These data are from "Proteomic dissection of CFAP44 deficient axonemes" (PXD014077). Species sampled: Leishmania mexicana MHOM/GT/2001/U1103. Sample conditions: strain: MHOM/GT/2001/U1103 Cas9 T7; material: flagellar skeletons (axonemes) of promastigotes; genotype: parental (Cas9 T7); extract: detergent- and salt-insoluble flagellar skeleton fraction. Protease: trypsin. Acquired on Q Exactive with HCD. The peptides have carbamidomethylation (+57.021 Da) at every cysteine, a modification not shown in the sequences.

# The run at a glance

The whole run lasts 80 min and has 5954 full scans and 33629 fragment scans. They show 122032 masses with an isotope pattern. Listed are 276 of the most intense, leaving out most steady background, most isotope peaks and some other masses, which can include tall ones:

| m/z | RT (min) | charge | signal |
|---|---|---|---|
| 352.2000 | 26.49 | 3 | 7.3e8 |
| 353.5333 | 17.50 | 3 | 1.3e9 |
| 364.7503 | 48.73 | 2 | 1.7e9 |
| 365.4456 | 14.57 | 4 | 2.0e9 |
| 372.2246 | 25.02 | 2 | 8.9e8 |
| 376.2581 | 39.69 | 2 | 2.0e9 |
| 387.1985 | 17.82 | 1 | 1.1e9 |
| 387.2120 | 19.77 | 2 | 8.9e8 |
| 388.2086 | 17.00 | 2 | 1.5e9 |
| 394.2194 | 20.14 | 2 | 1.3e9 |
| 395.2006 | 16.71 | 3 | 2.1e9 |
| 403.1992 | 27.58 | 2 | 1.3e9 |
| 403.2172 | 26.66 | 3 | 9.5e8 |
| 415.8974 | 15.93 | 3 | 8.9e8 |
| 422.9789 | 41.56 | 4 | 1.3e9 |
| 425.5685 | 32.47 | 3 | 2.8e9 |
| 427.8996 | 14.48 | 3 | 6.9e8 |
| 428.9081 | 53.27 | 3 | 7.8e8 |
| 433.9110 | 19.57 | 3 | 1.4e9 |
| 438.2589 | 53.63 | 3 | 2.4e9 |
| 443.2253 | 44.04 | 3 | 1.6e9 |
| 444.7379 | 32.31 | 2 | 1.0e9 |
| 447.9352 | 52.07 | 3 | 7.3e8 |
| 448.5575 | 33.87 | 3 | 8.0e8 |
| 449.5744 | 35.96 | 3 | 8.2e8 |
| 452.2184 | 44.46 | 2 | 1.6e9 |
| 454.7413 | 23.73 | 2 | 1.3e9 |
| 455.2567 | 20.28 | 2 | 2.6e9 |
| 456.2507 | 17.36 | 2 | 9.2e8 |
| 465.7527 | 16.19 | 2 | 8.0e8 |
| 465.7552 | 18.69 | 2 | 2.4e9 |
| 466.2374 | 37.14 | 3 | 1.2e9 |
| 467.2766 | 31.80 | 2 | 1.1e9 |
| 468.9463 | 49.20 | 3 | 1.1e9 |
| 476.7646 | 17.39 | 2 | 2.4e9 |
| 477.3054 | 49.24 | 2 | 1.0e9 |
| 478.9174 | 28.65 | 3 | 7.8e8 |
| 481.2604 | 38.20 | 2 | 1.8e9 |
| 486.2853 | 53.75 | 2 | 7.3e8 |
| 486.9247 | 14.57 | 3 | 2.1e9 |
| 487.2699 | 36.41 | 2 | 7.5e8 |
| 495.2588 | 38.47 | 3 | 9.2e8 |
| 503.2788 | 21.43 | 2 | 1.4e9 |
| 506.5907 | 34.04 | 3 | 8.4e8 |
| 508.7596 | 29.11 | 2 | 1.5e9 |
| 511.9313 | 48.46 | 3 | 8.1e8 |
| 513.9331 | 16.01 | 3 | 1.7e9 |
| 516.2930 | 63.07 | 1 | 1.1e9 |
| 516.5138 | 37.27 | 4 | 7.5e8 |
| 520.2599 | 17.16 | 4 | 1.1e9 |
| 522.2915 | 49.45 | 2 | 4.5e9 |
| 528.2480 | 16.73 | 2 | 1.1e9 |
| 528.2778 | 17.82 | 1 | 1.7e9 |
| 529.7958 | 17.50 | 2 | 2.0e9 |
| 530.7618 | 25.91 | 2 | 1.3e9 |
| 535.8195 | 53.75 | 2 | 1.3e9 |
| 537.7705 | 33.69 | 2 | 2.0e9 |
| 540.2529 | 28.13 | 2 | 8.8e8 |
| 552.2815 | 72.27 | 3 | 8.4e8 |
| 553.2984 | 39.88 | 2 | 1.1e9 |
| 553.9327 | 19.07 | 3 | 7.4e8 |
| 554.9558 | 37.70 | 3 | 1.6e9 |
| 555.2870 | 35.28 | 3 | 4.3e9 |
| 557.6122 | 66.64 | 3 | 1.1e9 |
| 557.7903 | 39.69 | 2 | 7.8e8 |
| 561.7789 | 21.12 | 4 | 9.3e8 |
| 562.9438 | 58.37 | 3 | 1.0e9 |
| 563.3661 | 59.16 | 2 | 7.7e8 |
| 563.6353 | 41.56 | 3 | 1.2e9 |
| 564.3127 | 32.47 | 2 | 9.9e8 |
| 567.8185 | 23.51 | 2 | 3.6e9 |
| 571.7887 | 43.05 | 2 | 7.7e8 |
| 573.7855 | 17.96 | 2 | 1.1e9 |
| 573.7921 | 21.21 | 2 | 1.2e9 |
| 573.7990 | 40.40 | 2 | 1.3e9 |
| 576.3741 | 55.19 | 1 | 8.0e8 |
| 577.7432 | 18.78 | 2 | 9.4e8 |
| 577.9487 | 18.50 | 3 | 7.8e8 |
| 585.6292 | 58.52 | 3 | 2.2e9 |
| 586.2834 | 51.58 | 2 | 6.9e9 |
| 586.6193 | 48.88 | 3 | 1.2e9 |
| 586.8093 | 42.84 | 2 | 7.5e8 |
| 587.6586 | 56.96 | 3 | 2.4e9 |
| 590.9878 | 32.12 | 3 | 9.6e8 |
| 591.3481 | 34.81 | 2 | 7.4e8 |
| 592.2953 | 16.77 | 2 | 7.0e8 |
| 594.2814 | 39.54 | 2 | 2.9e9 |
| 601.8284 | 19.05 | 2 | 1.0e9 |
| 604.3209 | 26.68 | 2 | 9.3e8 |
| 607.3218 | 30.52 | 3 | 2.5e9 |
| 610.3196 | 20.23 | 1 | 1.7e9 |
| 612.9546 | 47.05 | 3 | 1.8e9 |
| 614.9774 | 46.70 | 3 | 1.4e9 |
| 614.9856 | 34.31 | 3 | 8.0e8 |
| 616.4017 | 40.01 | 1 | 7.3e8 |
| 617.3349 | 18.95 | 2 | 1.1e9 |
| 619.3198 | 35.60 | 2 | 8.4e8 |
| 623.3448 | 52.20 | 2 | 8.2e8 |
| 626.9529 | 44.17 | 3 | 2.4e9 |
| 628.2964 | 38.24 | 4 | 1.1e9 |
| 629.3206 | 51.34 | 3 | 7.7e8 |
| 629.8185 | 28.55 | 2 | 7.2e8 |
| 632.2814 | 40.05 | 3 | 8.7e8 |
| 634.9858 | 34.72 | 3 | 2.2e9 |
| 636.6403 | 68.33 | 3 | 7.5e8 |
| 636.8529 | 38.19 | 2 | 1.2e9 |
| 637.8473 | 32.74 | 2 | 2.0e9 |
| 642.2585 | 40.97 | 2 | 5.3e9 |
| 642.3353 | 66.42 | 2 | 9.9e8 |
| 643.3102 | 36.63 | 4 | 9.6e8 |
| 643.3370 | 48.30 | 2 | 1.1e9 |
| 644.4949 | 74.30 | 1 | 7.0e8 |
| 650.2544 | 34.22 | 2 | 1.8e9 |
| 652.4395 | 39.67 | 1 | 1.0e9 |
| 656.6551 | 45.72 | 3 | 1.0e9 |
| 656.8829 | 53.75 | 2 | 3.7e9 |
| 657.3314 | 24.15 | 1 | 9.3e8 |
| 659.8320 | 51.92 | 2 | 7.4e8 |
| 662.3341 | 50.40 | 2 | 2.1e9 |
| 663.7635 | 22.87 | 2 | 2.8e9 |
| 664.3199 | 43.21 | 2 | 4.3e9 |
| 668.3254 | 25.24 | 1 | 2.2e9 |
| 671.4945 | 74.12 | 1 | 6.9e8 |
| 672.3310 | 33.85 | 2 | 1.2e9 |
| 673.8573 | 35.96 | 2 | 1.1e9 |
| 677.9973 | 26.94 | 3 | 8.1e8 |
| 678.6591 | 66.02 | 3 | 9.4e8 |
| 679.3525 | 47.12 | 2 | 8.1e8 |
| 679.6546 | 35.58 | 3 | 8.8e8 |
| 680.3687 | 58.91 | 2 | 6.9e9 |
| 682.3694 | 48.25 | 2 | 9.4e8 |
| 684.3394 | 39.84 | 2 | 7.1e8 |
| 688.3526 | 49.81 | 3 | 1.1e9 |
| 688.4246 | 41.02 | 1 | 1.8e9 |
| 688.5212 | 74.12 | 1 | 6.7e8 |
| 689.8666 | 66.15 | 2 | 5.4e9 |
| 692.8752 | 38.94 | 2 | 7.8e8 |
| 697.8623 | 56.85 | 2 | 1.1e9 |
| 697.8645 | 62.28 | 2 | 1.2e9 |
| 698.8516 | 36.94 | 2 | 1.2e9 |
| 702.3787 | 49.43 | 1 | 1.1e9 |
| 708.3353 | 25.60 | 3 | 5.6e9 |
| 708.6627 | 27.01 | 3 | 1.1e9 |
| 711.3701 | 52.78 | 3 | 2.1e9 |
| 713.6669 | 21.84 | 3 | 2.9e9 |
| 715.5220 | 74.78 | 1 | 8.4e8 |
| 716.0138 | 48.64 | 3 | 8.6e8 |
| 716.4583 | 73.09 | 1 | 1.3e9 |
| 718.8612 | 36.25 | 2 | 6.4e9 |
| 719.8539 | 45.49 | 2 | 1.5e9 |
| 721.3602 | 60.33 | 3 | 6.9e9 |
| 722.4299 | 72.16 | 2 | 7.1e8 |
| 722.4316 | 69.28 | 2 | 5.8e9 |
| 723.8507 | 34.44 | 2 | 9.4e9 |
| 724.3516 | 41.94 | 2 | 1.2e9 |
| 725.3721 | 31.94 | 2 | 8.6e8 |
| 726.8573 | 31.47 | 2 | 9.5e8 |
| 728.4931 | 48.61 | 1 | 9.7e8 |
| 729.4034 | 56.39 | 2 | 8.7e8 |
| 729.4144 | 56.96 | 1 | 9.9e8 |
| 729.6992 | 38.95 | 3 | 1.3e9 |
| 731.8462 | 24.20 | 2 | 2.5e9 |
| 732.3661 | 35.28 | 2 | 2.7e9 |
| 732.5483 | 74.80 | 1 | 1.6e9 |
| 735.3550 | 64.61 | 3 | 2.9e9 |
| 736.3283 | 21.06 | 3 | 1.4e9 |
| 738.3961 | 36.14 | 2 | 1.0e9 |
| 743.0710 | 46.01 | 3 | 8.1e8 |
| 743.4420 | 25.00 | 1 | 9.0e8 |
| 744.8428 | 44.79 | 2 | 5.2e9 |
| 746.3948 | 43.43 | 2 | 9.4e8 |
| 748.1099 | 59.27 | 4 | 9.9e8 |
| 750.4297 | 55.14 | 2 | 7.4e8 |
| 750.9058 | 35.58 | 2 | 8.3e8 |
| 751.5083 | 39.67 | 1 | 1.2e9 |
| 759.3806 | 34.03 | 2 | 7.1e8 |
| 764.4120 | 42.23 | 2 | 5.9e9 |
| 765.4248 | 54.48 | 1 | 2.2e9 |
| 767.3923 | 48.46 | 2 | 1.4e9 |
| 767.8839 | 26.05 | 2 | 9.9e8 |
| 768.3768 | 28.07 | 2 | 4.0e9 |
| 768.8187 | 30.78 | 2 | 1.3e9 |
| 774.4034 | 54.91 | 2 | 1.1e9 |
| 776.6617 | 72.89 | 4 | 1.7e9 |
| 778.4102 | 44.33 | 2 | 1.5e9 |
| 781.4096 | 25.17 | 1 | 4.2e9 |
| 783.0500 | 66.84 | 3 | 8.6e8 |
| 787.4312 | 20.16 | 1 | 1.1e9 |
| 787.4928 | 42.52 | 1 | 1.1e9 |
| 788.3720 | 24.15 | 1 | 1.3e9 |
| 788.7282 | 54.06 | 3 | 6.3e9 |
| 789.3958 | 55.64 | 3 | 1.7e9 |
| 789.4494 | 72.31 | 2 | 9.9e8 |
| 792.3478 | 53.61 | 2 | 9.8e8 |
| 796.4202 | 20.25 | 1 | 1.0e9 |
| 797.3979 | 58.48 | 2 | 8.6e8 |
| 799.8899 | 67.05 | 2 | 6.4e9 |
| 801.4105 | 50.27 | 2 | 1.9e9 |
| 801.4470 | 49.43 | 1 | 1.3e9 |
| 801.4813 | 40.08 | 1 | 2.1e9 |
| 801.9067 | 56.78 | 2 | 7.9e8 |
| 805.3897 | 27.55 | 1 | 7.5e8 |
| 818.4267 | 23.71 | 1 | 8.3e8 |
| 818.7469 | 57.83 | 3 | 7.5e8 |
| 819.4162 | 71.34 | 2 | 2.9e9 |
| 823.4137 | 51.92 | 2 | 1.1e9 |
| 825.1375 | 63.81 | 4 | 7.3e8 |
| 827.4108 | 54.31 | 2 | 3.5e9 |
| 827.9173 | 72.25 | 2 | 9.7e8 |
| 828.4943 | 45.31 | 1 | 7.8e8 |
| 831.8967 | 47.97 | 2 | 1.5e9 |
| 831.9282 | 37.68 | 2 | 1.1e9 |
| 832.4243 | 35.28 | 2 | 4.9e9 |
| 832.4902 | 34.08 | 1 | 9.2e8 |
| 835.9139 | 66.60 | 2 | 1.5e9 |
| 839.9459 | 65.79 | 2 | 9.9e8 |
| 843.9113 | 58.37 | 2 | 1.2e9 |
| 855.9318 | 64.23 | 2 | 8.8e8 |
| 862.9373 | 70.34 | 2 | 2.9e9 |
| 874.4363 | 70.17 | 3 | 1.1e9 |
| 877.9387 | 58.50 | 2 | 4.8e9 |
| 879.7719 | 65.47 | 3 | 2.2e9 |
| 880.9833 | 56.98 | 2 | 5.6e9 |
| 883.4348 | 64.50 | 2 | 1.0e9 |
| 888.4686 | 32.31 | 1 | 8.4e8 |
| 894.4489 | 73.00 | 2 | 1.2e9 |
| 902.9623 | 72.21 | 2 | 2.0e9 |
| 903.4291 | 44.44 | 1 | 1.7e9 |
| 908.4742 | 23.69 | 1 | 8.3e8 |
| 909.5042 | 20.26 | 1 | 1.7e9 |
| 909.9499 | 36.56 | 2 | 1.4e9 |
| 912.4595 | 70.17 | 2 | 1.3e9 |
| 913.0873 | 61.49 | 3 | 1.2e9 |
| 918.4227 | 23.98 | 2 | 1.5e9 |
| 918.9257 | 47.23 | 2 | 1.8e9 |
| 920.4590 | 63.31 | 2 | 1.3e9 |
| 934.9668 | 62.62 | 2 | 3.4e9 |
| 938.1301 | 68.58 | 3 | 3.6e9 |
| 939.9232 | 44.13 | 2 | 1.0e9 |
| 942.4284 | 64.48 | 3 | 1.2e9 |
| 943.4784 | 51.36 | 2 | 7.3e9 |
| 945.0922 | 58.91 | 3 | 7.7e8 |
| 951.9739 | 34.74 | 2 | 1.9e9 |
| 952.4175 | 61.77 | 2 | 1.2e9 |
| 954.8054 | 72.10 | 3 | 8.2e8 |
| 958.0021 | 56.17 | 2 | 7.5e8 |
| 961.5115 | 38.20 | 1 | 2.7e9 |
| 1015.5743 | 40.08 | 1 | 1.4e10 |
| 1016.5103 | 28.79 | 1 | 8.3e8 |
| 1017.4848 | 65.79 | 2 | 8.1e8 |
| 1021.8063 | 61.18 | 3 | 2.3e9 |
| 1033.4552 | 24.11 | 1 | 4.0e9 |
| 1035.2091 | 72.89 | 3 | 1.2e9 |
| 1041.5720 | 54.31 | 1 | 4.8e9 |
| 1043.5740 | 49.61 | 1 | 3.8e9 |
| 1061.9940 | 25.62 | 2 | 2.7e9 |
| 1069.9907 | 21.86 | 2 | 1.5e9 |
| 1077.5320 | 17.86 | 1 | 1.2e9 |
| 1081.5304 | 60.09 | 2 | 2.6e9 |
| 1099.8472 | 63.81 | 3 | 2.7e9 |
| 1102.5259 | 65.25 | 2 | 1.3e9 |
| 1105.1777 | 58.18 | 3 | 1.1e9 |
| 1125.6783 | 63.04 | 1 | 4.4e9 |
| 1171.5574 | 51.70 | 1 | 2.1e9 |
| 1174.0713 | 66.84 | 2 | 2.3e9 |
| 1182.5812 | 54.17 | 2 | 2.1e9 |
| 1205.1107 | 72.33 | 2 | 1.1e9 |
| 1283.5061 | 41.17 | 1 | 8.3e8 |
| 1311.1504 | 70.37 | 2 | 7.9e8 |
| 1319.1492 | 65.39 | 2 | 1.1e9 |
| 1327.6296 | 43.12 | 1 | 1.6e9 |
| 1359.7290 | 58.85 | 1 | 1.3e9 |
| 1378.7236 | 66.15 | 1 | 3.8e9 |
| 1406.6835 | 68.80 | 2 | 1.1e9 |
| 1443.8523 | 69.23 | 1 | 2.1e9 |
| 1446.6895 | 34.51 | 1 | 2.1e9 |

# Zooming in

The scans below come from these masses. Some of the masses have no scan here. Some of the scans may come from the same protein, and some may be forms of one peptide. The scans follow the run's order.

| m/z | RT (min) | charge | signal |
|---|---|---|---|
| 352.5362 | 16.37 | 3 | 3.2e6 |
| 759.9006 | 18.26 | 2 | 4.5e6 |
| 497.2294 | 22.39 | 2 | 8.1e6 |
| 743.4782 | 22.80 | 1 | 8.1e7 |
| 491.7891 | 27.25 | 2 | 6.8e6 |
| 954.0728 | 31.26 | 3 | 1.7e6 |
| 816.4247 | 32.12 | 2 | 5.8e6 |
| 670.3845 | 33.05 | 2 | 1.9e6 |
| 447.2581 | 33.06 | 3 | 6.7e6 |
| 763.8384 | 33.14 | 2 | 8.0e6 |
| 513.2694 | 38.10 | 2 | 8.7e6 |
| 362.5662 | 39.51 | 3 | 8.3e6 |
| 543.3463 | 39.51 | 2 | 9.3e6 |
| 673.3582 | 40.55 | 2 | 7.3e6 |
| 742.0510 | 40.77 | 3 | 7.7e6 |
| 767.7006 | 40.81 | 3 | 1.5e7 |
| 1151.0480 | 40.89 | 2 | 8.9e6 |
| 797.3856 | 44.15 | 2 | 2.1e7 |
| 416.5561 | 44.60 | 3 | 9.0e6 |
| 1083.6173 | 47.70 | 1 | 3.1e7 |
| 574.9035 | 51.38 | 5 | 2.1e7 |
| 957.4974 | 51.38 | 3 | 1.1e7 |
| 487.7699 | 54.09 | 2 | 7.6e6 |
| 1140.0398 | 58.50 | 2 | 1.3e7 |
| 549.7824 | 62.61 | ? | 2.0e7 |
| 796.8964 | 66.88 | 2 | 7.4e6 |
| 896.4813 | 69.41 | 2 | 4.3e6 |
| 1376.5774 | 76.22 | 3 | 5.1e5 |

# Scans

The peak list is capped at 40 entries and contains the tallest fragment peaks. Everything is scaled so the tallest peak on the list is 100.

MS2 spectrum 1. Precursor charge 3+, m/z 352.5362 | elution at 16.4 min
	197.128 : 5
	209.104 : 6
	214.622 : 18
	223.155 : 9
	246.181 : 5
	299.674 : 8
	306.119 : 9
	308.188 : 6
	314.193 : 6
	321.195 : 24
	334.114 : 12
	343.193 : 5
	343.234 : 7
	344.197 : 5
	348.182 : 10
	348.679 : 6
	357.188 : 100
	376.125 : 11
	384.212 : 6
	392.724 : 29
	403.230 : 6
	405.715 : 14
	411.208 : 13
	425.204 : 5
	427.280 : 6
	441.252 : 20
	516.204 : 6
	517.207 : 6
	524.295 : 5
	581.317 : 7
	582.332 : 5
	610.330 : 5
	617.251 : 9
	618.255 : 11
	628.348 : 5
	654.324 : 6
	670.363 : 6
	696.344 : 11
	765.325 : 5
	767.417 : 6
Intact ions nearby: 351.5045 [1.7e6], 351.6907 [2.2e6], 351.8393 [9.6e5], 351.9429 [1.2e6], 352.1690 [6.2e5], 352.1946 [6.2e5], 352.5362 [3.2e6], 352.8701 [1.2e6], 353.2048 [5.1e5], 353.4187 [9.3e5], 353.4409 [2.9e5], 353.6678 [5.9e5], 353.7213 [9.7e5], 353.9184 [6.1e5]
Fragment ions: 246.181 -> y2, 343.234 -> y3, 214.622 -> b3^2, 299.674 -> b5^2, 357.188 -> b6^2, 405.715 -> b7^2, 411.208 -> b3-17, 524.295 -> b4-17, 581.317 -> b5-17, 696.344 -> b6-17, 348.182 -> b6-18^2, 197.128 -> int(PV)
First choice: RRDLGDPVK
Est. probability: 99%
Protein: Calcium motive p-type ATPase (LMXM_34_2080, E9B686)

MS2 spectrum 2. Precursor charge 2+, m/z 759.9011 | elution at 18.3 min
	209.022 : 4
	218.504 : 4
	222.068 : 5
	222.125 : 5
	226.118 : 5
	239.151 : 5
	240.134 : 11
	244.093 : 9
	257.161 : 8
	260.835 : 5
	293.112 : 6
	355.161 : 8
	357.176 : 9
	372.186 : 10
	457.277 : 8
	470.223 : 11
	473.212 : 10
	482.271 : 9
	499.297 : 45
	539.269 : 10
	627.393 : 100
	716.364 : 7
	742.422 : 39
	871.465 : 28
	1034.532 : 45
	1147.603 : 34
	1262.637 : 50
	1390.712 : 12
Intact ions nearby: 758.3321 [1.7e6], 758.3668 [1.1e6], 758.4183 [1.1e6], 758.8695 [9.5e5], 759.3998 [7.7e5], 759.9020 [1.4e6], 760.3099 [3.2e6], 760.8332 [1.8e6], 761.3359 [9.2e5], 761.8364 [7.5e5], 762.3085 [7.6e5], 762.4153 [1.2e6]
Fragment ions: 499.297 -> y4, 627.393 -> y5, 742.422 -> y6, 871.465 -> y7, 1034.532 -> y8, 1147.603 -> y9, 1262.637 -> y10, 1390.712 -> y11, 257.161 -> b2, 372.186 -> b3, 482.271 -> y4-17, 239.151 -> b2-18, 240.134 -> b2-17, 355.161 -> b3-17, 244.093 -> int(QD), 293.112 -> int(YE), 357.176 -> int(QDL), 470.223 -> int(EDKP)
First choice: KQDLYEDKPVQR
Est. probability: 99%
Protein: Elongation factor 2 (LMXM_36_0180, E9ASD6)

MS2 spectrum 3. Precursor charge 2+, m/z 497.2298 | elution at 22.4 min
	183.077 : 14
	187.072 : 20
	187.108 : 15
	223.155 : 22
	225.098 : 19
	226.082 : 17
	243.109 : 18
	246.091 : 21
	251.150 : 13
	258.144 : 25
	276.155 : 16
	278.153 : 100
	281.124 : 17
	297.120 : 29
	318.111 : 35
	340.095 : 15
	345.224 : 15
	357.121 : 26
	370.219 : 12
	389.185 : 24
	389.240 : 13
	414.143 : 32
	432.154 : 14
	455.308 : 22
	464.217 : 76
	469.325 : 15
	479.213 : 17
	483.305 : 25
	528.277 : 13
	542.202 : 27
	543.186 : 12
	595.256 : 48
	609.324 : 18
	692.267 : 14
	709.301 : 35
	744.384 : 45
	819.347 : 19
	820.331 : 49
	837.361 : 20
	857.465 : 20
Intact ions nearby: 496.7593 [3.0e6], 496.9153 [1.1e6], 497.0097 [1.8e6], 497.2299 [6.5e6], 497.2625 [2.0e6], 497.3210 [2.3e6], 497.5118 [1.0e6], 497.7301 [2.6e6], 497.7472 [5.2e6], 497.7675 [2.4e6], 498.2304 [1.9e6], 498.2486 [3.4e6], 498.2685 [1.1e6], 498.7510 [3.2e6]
Fragment ions: 278.153 -> y2, 464.217 -> y4, 595.256 -> y5, 709.301 -> y6, 837.361 -> y7, 389.185 -> y3-18, 692.267 -> y6-17, 819.347 -> y7-18, 820.331 -> y7-17, 318.111 -> int(MGE), 432.154 -> int(NMGE)
First choice: GVQNMGEMK
Est. probability: 99%
Protein: Elongation factor 2 (LMXM_36_0180, E9ASD6)

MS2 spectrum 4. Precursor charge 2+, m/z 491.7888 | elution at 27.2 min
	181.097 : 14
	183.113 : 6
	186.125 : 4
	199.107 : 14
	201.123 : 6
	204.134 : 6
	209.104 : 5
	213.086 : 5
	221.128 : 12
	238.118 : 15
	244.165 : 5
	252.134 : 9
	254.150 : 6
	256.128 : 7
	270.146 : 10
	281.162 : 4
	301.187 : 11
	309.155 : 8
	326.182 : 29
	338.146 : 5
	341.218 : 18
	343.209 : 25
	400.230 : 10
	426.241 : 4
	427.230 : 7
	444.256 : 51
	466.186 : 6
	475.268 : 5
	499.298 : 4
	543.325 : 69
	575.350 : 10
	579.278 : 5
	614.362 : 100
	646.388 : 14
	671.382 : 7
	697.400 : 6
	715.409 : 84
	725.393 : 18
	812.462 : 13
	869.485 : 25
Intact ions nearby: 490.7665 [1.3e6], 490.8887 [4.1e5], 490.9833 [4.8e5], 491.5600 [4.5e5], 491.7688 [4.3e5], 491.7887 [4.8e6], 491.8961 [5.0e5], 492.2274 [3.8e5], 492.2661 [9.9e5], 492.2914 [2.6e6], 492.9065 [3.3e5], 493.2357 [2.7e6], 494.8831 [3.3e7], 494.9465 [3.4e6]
Fragment ions: 343.209 -> y3, 444.256 -> y4, 543.325 -> y5, 614.362 -> y6, 715.409 -> y7, 812.462 -> y8, 869.485 -> y9, 326.182 -> y3-17, 427.230 -> y4-17, 697.400 -> y7-18, 181.097 -> int(PT-18), 183.113 -> int(VT-18), 199.107 -> int(PT), 201.123 -> int(VT), 238.118 -> int(GPT-18), 252.134 -> int(PTA-18), 256.128 -> int(GPT), 270.146 -> int(PTA)
First choice: LGPTAVTPAR
Est. probability: 99%
Protein: Uncharacterized protein (LMXM_27_0010, E9AYQ3)

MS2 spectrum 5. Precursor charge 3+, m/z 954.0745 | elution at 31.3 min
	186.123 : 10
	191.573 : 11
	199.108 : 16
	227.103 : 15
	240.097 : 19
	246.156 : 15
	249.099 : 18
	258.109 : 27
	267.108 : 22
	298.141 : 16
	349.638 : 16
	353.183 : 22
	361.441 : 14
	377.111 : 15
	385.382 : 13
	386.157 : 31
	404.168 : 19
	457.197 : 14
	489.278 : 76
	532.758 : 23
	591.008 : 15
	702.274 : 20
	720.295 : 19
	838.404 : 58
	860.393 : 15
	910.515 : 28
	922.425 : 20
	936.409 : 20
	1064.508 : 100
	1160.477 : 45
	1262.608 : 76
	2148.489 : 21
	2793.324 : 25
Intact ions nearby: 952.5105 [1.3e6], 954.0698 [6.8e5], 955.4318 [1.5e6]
Fragment ions: 489.278 -> y4, 838.404 -> y7, 1064.508 -> y9, 532.758 -> y9^2, 1262.608 -> y11, 267.108 -> b2, 404.168 -> b3, 720.295 -> b6, 249.099 -> b2-18, 386.157 -> b3-18, 457.197 -> b4-18, 702.274 -> b6-18, 199.108 -> int(PT), 227.103 -> int(EP), 240.097 -> int(EQ-18), 258.109 -> int(EQ), 298.141 -> int(PEA)
First choice: EHHAMNFGDEQGDEPTPEAYDARDK with an M+1 precursor
Est. probability: 90%
Protein: Calcium motive p-type ATPase (LMXM_34_2080, E9B686)

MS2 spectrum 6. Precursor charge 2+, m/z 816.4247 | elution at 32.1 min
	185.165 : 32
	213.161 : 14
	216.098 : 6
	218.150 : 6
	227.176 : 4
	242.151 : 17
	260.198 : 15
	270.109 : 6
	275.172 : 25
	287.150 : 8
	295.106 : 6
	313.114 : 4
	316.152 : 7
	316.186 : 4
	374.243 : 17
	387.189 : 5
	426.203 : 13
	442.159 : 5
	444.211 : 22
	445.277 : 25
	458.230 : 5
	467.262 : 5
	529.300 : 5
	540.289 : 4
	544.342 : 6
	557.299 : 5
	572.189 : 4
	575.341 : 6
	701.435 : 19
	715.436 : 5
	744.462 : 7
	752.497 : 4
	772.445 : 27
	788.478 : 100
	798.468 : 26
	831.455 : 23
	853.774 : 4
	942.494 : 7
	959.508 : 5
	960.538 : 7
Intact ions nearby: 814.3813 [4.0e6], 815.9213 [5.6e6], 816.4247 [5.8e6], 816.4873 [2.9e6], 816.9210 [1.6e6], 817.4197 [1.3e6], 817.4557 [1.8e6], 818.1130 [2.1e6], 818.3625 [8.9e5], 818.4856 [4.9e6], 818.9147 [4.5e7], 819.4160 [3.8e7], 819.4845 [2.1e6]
Fragment ions: 218.150 -> y2, 275.172 -> y3, 374.243 -> y4, 445.277 -> y5, 544.342 -> y6, 831.455 -> y9, 959.508 -> y10, 213.161 -> b2, 942.494 -> y10-17, 185.165 -> a2, 387.189 -> int(GTEV)
First choice: VLGDGTEQGTEVAVGAK with an M+1 precursor
Est. probability: 99%
Protein: Calcium motive p-type ATPase (LMXM_34_2080, E9B686)

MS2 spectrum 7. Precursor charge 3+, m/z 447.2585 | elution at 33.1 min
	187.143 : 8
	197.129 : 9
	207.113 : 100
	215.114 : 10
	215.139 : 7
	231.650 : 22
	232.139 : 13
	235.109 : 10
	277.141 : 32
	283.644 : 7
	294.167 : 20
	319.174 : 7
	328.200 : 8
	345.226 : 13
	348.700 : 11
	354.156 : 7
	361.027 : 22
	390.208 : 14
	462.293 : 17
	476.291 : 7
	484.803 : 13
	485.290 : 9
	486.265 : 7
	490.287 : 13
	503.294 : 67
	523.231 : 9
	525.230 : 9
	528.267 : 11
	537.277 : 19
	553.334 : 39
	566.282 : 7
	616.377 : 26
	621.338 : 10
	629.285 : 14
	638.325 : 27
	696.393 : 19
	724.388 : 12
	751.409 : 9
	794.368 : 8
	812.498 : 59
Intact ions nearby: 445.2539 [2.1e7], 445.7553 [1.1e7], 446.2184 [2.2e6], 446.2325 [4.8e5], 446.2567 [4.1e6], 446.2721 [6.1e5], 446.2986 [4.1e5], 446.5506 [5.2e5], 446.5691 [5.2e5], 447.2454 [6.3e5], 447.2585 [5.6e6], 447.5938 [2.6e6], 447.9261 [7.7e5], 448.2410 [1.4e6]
Fragment ions: 232.139 -> y2, 345.226 -> y3, 503.294 -> y5, 616.377 -> y6, 812.498 -> y8, 484.803 -> y9^2, 553.334 -> y10^2, 235.109 -> b2, 528.267 -> b4, 724.388 -> b6, 215.114 -> y2-17, 328.200 -> y3-17, 486.265 -> y5-17, 476.291 -> y9-17^2, 354.156 -> b3-18, 207.113 -> a2, 696.393 -> a6, 187.143 -> int(TL-28), 197.129 -> int(PV), 215.139 -> int(TL), 294.167 -> int(HR), 490.287 -> int(HRPV)
First choice: SFHRPVIGTLGR
Est. probability: 99%
Protein: Glycerol-3-phosphate acyl transferase (LMXM_03_0080, E9AJP3)

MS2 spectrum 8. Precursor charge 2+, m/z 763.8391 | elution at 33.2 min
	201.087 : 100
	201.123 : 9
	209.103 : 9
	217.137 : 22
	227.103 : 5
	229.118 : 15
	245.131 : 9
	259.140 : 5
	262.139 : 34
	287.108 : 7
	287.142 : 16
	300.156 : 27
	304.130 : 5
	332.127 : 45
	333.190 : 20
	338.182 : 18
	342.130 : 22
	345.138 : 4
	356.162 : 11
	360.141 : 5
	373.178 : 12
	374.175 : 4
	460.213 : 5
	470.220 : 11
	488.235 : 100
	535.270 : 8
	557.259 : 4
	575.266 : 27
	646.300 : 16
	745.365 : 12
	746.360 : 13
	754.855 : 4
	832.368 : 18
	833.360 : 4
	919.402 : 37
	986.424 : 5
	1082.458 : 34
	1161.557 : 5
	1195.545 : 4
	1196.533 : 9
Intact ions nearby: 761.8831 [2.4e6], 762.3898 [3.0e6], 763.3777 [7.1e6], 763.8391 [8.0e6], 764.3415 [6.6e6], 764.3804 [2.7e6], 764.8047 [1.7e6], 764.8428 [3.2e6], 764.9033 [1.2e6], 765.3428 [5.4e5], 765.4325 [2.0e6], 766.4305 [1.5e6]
Fragment ions: 262.139 -> y2, 488.235 -> y4, 575.266 -> y5, 646.300 -> y6, 832.368 -> y8, 919.402 -> y9, 1082.458 -> y10, 1195.545 -> y11, 201.087 -> b2, 332.127 -> b3, 470.220 -> y4-18, 557.259 -> y5-18, 304.130 -> a3, 217.137 -> int(ML-28), 227.103 -> int(PE), 245.131 -> int(ML), 342.130 -> int(PED), 345.138 -> int(SGEA), 356.162 -> int(EML-18), 374.175 -> int(EML)
First choice: AEMLYSGEASPEDK
Est. probability: 99%
Protein: Elongation factor 2 (LMXM_36_0180, E9ASD6)

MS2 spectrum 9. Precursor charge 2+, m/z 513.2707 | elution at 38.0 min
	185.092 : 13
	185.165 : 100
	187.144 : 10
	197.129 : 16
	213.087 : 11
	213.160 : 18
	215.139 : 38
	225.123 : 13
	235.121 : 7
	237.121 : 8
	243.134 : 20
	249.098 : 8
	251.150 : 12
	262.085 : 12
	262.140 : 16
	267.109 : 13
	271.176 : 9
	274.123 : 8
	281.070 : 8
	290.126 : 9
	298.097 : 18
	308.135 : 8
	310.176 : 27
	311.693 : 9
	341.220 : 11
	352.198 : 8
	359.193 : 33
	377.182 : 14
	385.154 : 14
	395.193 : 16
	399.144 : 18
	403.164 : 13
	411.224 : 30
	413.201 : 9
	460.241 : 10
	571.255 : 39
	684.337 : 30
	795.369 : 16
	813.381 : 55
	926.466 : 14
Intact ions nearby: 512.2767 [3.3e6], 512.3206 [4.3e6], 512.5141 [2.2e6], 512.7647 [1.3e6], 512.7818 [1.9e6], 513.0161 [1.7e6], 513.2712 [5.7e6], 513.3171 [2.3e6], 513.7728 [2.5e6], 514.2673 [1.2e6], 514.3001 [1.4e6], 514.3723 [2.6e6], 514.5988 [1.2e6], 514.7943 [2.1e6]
Fragment ions: 310.176 -> y2, 411.224 -> y3, 571.255 -> y4, 684.337 -> y5, 813.381 -> y6, 926.466 -> y7, 213.160 -> b2, 795.369 -> y6-18, 185.165 -> a2, 215.139 -> int(IE-28), 225.123 -> int(IE-18), 243.134 -> int(IE), 262.085 -> int(CT), 274.123 -> int(LC), 385.154 -> int(ELC-18), 403.164 -> int(ELC)
First choice: VIELCTYK
Est. probability: 99%
Protein: Calcium motive p-type ATPase (LMXM_34_2080, E9B686)

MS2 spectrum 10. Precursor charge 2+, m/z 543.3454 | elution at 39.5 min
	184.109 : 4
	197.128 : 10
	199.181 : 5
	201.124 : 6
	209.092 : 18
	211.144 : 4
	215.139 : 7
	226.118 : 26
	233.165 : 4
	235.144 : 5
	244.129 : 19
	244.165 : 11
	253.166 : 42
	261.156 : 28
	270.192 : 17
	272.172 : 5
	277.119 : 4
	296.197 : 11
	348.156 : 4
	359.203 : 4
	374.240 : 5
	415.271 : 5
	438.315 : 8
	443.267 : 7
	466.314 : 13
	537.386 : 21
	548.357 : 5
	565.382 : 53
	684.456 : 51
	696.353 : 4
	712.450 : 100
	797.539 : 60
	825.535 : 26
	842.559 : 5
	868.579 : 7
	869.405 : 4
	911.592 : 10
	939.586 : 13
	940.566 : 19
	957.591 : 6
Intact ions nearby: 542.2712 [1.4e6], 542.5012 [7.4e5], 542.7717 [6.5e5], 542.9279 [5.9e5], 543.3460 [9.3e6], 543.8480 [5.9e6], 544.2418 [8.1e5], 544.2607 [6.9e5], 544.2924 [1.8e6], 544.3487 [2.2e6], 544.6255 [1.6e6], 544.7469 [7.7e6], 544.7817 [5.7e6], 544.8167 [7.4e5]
Fragment ions: 261.156 -> y2, 374.240 -> y3, 270.192 -> b2, 466.314 -> b4, 565.382 -> b5, 712.450 -> b6, 825.535 -> b7, 939.586 -> b8, 244.129 -> y2-17, 253.166 -> b2-17, 548.357 -> b5-17, 537.386 -> a5, 684.456 -> a6, 797.539 -> a7, 197.128 -> int(PV), 296.197 -> int(PVV), 443.267 -> int(PVVF)
First choice: IRPVVFINK
Est. probability: 99%
Protein: Elongation factor 2 (LMXM_36_0180, E9ASD6)

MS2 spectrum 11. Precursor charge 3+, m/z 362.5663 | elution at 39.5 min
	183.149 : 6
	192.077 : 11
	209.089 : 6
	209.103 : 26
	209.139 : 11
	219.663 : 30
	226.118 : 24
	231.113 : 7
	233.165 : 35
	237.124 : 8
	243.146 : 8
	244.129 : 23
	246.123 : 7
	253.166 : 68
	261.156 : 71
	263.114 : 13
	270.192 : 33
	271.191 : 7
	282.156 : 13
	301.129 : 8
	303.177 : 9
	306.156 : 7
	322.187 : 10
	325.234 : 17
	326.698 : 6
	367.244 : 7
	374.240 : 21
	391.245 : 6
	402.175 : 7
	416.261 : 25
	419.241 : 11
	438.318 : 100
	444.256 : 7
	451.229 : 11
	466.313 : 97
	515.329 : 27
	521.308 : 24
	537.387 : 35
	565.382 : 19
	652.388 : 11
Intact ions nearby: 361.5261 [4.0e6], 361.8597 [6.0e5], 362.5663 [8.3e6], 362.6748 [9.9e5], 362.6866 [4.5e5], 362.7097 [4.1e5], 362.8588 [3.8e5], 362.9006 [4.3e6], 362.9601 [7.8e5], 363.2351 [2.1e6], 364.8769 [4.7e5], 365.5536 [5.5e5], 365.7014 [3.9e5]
The same neutral mass as scan 10, at another charge and at about the same time. Recurring here: that scan's b2, b4, b5, y2 and y3.
Fragment ions: 261.156 -> y2, 374.240 -> y3, 521.308 -> y4, 270.192 -> b2, 367.244 -> b3, 466.313 -> b4, 565.382 -> b5, 243.146 -> y2-18, 244.129 -> y2-17, 253.166 -> b2-17, 438.318 -> a4, 537.387 -> a5
First choice: IRPVVFINK
Est. probability: 99%
Protein: Elongation factor 2 (LMXM_36_0180, E9ASD6)

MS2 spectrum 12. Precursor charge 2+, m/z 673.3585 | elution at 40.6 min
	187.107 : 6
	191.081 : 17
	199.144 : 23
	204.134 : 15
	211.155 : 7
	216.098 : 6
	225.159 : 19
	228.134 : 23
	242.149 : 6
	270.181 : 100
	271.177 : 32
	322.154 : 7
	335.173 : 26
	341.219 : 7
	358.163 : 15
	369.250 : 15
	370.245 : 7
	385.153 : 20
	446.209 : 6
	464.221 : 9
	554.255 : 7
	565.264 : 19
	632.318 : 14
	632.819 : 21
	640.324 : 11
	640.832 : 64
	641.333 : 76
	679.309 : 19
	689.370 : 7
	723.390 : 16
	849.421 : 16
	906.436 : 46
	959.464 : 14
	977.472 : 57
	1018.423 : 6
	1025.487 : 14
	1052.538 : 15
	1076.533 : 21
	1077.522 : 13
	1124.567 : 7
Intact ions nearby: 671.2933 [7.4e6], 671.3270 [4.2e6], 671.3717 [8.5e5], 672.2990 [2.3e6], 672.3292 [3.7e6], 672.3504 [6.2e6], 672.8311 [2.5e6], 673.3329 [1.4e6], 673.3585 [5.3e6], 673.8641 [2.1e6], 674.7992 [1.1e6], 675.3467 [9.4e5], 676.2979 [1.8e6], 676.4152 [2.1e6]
Fragment ions: 204.134 -> y2, 335.173 -> y3, 464.221 -> y4, 565.264 -> y5, 679.309 -> y6, 849.421 -> y8, 906.436 -> y9, 977.472 -> y10, 1076.533 -> y11, 270.181 -> b3, 369.250 -> b4, 187.107 -> y2-17, 446.209 -> y4-18, 959.464 -> y10-18, 1124.567 -> b12-18, 199.144 -> int(VV), 216.098 -> int(NT), 228.134 -> int(LN)
First choice: AVVVAGGLNTEMGK
Est. probability: 99%
Protein: Calcium motive p-type ATPase (LMXM_34_2080, E9B686)

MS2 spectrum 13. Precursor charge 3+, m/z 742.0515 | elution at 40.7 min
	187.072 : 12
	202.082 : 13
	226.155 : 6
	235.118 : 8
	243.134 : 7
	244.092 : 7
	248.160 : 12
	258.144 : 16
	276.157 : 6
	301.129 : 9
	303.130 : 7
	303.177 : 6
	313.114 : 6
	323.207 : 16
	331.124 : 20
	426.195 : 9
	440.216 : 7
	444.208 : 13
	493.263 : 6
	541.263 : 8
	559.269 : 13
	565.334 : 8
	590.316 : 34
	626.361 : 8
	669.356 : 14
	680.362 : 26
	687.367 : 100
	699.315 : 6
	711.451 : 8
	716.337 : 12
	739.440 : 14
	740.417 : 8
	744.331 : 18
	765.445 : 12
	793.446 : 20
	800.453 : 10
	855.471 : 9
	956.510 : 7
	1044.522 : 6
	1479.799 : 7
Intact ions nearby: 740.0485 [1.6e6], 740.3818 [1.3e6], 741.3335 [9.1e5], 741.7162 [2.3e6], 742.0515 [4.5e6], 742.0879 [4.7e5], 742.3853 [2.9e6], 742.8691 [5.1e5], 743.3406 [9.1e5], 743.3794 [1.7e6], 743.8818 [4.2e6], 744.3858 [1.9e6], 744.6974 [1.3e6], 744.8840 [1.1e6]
Fragment ions: -
First choice: unknown

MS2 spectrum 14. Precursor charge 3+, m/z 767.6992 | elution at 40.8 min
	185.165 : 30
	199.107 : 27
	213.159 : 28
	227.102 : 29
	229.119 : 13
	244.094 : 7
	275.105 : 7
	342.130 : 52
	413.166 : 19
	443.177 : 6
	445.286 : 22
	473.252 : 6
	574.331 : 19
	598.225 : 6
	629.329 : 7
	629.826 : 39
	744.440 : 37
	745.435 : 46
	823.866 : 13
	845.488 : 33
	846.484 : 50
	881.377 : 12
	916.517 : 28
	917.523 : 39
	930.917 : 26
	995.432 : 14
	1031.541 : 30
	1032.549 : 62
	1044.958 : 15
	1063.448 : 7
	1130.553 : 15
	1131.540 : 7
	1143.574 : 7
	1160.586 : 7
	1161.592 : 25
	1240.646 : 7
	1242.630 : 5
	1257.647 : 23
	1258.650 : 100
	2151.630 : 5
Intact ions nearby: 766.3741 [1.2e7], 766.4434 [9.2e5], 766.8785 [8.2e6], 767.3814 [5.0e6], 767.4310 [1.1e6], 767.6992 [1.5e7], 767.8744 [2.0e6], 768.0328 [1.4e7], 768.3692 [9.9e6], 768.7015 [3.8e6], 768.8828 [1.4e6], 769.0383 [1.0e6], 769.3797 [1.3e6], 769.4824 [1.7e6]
Fragment ions: 823.866 -> y13^2, 881.377 -> y14^2, 930.917 -> y15^2, 995.432 -> y16^2, 1044.958 -> y17^2, 213.159 -> b2, 185.165 -> a2
First choice: VLVEVDEEEAEDVEEQRQR
Est. probability: 90%
Protein: Calcium motive p-type ATPase (LMXM_34_2080, E9B686)

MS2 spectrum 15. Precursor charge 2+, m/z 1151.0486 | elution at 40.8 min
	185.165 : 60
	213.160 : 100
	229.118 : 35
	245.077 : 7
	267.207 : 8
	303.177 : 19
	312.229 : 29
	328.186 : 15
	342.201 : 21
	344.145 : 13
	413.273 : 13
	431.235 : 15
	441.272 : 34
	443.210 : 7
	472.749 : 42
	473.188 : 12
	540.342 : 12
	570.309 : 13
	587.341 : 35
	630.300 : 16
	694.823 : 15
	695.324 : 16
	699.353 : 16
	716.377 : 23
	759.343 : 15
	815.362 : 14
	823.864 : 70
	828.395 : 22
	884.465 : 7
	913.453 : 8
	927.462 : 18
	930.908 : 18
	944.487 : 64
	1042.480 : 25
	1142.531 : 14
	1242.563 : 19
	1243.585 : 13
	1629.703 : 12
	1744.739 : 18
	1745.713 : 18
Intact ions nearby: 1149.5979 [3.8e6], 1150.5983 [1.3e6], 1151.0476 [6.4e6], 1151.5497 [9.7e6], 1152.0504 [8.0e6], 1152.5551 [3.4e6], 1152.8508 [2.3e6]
Same neutral mass as scan 14, in a different charge state and at about the same time. Recurring here: scan 14's b2, y13^2 and y15^2.
Fragment ions: 303.177 -> y2, 587.341 -> y4, 716.377 -> y5, 944.487 -> y7, 630.300 -> y10^2, 694.823 -> y11^2, 759.343 -> y12^2, 823.864 -> y13^2, 930.908 -> y15^2, 213.160 -> b2, 312.229 -> b3, 441.272 -> b4, 540.342 -> b5, 913.453 -> b8, 1042.480 -> b9, 1242.563 -> b11, 570.309 -> y4-17, 699.353 -> y5-17, 828.395 -> y6-17, 927.462 -> y7-17, 1629.703 -> y13-17, 815.362 -> y13-17^2, 1744.739 -> y14-17, 185.165 -> a2, 413.273 -> a4, 1142.531 -> prec-17^2, 229.118 -> int(VE), 245.077 -> int(DE), 328.186 -> int(VEV), 342.201 -> int(LVE), 344.145 -> int(EVD), 443.210 -> int(VEVD), 473.188 -> int(EVDE), 695.324 -> y11^2 iso1
First choice: VLVEVDEEEAEDVEEQRQR
Est. probability: 99%
Protein: Calcium motive p-type ATPase (LMXM_34_2080, E9B686)

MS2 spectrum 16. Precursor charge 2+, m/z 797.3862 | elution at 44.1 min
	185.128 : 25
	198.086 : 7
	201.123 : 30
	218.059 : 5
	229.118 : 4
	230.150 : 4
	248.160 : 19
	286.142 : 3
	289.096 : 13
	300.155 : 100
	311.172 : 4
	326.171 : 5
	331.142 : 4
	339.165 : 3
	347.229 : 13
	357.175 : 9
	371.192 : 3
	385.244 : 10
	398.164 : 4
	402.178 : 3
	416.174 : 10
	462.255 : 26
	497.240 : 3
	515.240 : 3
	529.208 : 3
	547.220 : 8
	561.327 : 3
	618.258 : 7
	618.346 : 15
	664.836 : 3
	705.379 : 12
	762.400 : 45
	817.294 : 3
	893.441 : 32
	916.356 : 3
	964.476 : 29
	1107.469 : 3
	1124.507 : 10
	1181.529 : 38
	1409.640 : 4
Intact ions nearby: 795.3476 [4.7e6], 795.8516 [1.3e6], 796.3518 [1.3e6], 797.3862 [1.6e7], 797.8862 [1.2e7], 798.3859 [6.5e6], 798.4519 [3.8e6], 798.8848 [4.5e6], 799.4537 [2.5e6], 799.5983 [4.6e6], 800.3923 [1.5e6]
Fragment ions: 248.160 -> y2, 347.229 -> y3, 462.255 -> y4, 561.327 -> y5, 618.346 -> y6, 705.379 -> y7, 762.400 -> y8, 893.441 -> y9, 964.476 -> y10, 1124.507 -> y11, 1181.529 -> y12, 1409.640 -> y14, 185.128 -> b2, 300.155 -> b3, 230.150 -> y2-18, 201.123 -> int(VT), 218.059 -> int(GC), 229.118 -> int(DI), 286.142 -> int(DIG), 289.096 -> int(GCA), 331.142 -> int(IGC), 357.175 -> int(ADIG), 371.192 -> int(GVDV), 402.178 -> int(IGCA)
First choice: IADIGCAMGSGVDVTK
Est. probability: 99%
Protein: Calcium motive p-type ATPase (LMXM_34_2080, E9B686)

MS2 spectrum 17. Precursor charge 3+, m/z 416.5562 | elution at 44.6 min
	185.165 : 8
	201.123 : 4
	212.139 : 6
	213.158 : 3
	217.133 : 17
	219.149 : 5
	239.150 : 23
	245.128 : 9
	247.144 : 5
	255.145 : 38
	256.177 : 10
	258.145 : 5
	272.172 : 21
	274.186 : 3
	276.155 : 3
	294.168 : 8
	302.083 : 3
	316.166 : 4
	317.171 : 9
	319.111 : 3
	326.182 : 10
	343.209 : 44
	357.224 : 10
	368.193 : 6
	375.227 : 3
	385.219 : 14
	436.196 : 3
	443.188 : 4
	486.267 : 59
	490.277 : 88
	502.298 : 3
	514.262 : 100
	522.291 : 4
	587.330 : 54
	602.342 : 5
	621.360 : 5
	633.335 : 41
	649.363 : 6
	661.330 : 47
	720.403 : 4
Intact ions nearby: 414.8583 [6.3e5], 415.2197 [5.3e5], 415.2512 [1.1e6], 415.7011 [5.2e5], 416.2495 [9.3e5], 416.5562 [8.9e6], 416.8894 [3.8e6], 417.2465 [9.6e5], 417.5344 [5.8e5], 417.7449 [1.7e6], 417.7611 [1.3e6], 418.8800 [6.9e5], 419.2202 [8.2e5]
Fragment ions: 272.172 -> y2, 343.209 -> y3, 490.277 -> y4, 587.330 -> y5, 294.168 -> y5^2, 256.177 -> b2, 385.219 -> b3, 514.262 -> b4, 661.330 -> b5, 255.145 -> y2-17, 326.182 -> y3-17, 239.150 -> b2-17, 368.193 -> b3-17, 357.224 -> a3, 486.267 -> a4, 633.335 -> a5, 217.133 -> int(FP-28), 245.128 -> int(FP), 316.166 -> int(PFA)
First choice: VREEFPFAPR
Est. probability: 99%
Protein: Uncharacterized protein (LMXM_27_0010, E9AYQ3)

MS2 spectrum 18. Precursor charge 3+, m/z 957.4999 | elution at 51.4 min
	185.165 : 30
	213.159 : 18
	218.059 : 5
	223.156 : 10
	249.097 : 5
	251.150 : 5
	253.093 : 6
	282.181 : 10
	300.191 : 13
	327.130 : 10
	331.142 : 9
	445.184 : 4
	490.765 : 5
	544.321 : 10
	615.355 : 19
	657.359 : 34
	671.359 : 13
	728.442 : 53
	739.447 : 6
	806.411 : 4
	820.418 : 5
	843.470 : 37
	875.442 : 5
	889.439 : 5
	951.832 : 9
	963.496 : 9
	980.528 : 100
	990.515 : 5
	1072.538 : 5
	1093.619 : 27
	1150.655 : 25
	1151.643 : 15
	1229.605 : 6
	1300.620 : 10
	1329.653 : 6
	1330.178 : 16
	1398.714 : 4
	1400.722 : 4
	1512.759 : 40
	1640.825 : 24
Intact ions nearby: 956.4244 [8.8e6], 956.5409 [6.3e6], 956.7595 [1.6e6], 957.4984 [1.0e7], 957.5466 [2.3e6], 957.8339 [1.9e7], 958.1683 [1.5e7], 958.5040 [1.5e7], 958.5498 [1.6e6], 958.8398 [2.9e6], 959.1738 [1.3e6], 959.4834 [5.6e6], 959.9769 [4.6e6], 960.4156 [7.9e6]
Fragment ions: 544.321 -> y5, 615.355 -> y6, 728.442 -> y7, 843.470 -> y8, 980.528 -> y9, 490.765 -> y9^2, 1093.619 -> y10, 1229.605 -> y21^2, 1329.653 -> y23^2, 213.159 -> b2, 300.191 -> b3, 1512.759 -> b13, 1640.825 -> b14, 889.439 -> b15^2, 963.496 -> y9-17, 671.359 -> y12-17^2, 282.181 -> b3-18, 185.165 -> a2, 951.832 -> prec-17^3, 223.156 -> int(HI-28), 251.150 -> int(HI), 253.093 -> int(HD)
First choice: LVSLTQQDREQVDQHIHDLAAQGLR
Est. probability: 90%
Protein: Calcium motive p-type ATPase (LMXM_34_2080, E9B686)

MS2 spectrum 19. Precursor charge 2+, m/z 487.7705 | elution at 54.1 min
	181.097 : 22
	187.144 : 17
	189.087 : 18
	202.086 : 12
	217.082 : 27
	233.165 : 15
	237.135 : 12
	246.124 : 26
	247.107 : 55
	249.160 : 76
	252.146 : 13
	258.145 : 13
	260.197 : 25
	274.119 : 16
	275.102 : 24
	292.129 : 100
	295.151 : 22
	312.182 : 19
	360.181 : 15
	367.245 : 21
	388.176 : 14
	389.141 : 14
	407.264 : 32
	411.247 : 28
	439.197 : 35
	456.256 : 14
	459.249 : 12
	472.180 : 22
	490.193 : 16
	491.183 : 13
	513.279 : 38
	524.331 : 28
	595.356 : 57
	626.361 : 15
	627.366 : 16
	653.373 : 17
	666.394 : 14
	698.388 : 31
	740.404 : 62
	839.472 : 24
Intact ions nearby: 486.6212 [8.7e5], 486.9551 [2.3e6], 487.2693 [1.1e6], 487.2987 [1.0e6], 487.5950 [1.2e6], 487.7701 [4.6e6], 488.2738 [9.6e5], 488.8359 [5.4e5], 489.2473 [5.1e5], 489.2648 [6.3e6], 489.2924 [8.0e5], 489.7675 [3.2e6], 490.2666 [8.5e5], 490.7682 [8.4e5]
Fragment ions: 260.197 -> y2, 407.264 -> y3, 698.388 -> y5, 249.160 -> a2
First choice: YIYQFLK
Est. probability: 95%
Protein: Calcium motive p-type ATPase (LMXM_34_2080, E9B686)

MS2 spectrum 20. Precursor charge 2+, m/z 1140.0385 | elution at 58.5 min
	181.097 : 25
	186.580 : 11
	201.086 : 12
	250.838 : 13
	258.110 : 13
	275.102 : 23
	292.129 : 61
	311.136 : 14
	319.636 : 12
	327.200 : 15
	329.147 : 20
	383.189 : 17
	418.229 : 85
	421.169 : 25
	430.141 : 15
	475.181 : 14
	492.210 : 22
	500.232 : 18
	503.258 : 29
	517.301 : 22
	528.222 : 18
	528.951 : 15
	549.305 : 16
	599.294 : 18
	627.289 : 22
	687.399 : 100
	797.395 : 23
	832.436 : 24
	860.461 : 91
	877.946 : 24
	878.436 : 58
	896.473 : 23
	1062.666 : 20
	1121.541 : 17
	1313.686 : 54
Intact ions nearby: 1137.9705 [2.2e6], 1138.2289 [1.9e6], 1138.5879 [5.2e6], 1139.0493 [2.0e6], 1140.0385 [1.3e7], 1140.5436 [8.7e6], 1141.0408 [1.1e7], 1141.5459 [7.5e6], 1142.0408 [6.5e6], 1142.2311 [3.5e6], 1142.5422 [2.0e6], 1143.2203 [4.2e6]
Fragment ions: 418.229 -> y4, 517.301 -> y5, 687.399 -> y7, 1313.686 -> y13, 292.129 -> b2, 421.169 -> b3, 492.210 -> b4, 275.102 -> b2-17, 475.181 -> b4-17, 201.086 -> int(EA), 258.110 -> int(QE), 311.136 -> int(QEA-18), 327.200 -> int(GLVG), 329.147 -> int(QEA), 528.222 -> int(PCGNV), 627.289 -> int(PCGNVV)
First choice: YQEAVEDMPCGNVVGLVGVDK
Est. probability: 90%
Protein: Elongation factor 2 (LMXM_36_0180, E9ASD6)

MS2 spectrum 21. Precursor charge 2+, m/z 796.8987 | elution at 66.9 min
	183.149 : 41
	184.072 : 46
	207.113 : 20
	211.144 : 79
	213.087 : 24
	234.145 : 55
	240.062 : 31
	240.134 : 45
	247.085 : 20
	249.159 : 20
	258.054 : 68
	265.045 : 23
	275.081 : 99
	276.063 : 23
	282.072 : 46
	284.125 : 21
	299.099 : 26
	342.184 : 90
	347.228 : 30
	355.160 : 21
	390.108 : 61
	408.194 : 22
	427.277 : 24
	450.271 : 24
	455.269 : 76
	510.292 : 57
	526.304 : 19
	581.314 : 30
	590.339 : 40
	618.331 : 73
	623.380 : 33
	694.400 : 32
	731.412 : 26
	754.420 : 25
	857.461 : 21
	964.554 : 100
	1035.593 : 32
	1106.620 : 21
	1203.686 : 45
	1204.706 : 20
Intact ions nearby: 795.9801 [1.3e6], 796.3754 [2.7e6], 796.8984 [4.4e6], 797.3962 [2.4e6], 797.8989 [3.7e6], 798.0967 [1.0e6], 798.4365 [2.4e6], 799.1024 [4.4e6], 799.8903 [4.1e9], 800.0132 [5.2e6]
Fragment ions: 234.145 -> y2, 347.228 -> y3, 510.292 -> y4, 623.380 -> y5, 754.420 -> y6, 964.554 -> y8, 1035.593 -> y9, 1106.620 -> y10, 1203.686 -> y11, 275.081 -> b2, 390.108 -> b3, 258.054 -> b2-17, 247.085 -> a2, 183.149 -> int(PL-28), 211.144 -> int(PL), 213.087 -> int(DP), 240.134 -> int(PAA), 276.063 -> int(CD), 284.125 -> int(DPA), 342.184 -> int(PLM), 355.160 -> int(DPAA), 408.194 -> int(MLY), 450.271 -> int(PAAPL), 455.269 -> int(PLML), 581.314 -> int(PAAPLM), 618.331 -> int(PLMLY), 731.412 -> int(PLMLYI)
First choice: NCDPAAPLMLYISK
Est. probability: 99%
Protein: Elongation factor 2 (LMXM_36_0180, E9ASD6)

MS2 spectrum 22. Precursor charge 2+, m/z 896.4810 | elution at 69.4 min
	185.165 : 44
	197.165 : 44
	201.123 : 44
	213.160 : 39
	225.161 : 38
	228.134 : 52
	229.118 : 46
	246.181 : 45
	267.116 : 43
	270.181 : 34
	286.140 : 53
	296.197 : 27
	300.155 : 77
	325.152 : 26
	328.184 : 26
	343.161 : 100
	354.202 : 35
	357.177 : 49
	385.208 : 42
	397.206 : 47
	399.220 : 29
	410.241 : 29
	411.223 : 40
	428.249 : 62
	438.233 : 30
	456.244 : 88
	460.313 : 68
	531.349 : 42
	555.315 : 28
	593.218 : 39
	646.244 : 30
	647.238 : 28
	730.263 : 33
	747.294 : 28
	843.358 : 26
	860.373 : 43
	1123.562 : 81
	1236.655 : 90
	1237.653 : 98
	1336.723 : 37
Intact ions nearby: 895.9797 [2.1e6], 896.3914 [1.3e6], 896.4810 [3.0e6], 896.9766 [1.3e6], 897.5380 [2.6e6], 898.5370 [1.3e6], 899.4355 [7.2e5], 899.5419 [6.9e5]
Fragment ions: 246.181 -> y2, 460.313 -> y4, 531.349 -> y5, 1123.562 -> y10, 1236.655 -> y11, 228.134 -> b3, 343.161 -> b4, 456.244 -> b5, 555.315 -> b6, 325.152 -> b4-18, 438.233 -> b5-18, 428.249 -> a5, 286.140 -> int(VAD), 300.155 -> int(ADL), 328.184 -> int(DLV), 399.220 -> int(VADL), 1237.653 -> y11 iso1
First choice: GVADLVITDDNFATIVK with an M+1 precursor
Est. probability: 99%
Protein: Calcium motive p-type ATPase (LMXM_34_2080, E9B686)

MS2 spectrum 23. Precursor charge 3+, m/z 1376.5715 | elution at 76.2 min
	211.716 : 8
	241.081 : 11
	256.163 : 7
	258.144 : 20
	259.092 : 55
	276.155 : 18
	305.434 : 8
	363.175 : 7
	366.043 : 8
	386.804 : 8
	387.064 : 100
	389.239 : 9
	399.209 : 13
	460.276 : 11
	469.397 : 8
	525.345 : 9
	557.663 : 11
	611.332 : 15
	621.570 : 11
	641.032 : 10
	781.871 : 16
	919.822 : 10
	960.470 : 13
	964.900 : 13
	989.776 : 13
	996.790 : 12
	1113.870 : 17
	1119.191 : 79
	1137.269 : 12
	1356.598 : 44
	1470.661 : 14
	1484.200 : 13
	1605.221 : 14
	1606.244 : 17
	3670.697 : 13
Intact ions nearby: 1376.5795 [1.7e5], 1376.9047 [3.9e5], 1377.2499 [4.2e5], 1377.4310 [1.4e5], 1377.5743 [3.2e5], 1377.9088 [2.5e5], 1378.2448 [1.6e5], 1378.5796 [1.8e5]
Fragment ions: -
First choice: no peptide assigned

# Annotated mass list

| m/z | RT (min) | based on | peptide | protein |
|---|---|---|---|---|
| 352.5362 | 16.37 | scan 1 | RRDLGDPVK | Calcium motive p-type ATPase (E9B686) |
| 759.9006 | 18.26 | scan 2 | KQDLYEDKPVQR | Elongation factor 2 (E9ASD6) |
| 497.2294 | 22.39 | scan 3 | GVQNMGEMK | Elongation factor 2 (E9ASD6) |
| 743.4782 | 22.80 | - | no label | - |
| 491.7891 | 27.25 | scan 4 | LGPTAVTPAR | Uncharacterized protein (E9AYQ3) |
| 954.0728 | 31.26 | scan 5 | EHHAMNFGDEQGDEPTPEAYDARDK with an M+1 precursor | Calcium motive p-type ATPase (E9B686) |
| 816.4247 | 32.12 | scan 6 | VLGDGTEQGTEVAVGAK with an M+1 precursor | Calcium motive p-type ATPase (E9B686) |
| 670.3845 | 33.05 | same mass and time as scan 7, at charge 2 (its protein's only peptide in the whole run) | SFHRPVIGTLGR | Glycerol-3-phosphate acyl transferase (E9AJP3) (rests on one peptide) |
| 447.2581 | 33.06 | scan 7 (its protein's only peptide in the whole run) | SFHRPVIGTLGR | Glycerol-3-phosphate acyl transferase (E9AJP3) (rests on one peptide) |
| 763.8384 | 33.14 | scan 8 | AEMLYSGEASPEDK | Elongation factor 2 (E9ASD6) |
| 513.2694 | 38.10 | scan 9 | VIELCTYK | Calcium motive p-type ATPase (E9B686) |
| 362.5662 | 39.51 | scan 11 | IRPVVFINK | Elongation factor 2 (E9ASD6) |
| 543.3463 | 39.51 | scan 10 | IRPVVFINK | Elongation factor 2 (E9ASD6) |
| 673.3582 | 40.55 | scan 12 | AVVVAGGLNTEMGK | Calcium motive p-type ATPase (E9B686) |
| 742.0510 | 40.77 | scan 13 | no label | - |
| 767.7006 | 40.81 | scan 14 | VLVEVDEEEAEDVEEQRQR | Calcium motive p-type ATPase (E9B686) |
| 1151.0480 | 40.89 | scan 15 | VLVEVDEEEAEDVEEQRQR | Calcium motive p-type ATPase (E9B686) |
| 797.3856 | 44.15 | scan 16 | IADIGCAMGSGVDVTK | Calcium motive p-type ATPase (E9B686) |
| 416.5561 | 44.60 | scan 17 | VREEFPFAPR | Uncharacterized protein (E9AYQ3) |
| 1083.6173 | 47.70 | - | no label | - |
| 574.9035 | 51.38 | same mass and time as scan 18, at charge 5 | LVSLTQQDREQVDQHIHDLAAQGLR | Calcium motive p-type ATPase (E9B686) |
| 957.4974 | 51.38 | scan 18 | LVSLTQQDREQVDQHIHDLAAQGLR | Calcium motive p-type ATPase (E9B686) |
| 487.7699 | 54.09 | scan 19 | YIYQFLK | Calcium motive p-type ATPase (E9B686) |
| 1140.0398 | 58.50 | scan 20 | YQEAVEDMPCGNVVGLVGVDK | Elongation factor 2 (E9ASD6) |
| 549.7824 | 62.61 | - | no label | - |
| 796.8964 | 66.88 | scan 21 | NCDPAAPLMLYISK | Elongation factor 2 (E9ASD6) |
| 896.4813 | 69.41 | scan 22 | GVADLVITDDNFATIVK with an M+1 precursor | Calcium motive p-type ATPase (E9B686) |
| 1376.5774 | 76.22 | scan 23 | no label | - |

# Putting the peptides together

- Scans 1, 5, 6, 9, 12, 14, 15, 16, 18, 19 and 22: 10 peptides of Calcium motive p-type ATPase (LMXM_34_2080, E9B686). These scans cover residues 158-199, 406-419, 584-590, 678-685, 692-716, 804-812, 874-906 and 1146-1164 of its 1225 residues.
- Scans 2, 3, 8, 10, 11, 20 and 21: 6 peptides of Elongation factor 2 (LMXM_36_0180, E9ASD6). These scans cover residues 149-157, 351-364, 371-384, 423-434, 442-462 and 655-663 of its 845 residues.
- Scans 4 and 17: 2 peptides of Uncharacterized protein (LMXM_27_0010, E9AYQ3). These scans cover residues 235-244 and 337-346 of its 374 residues.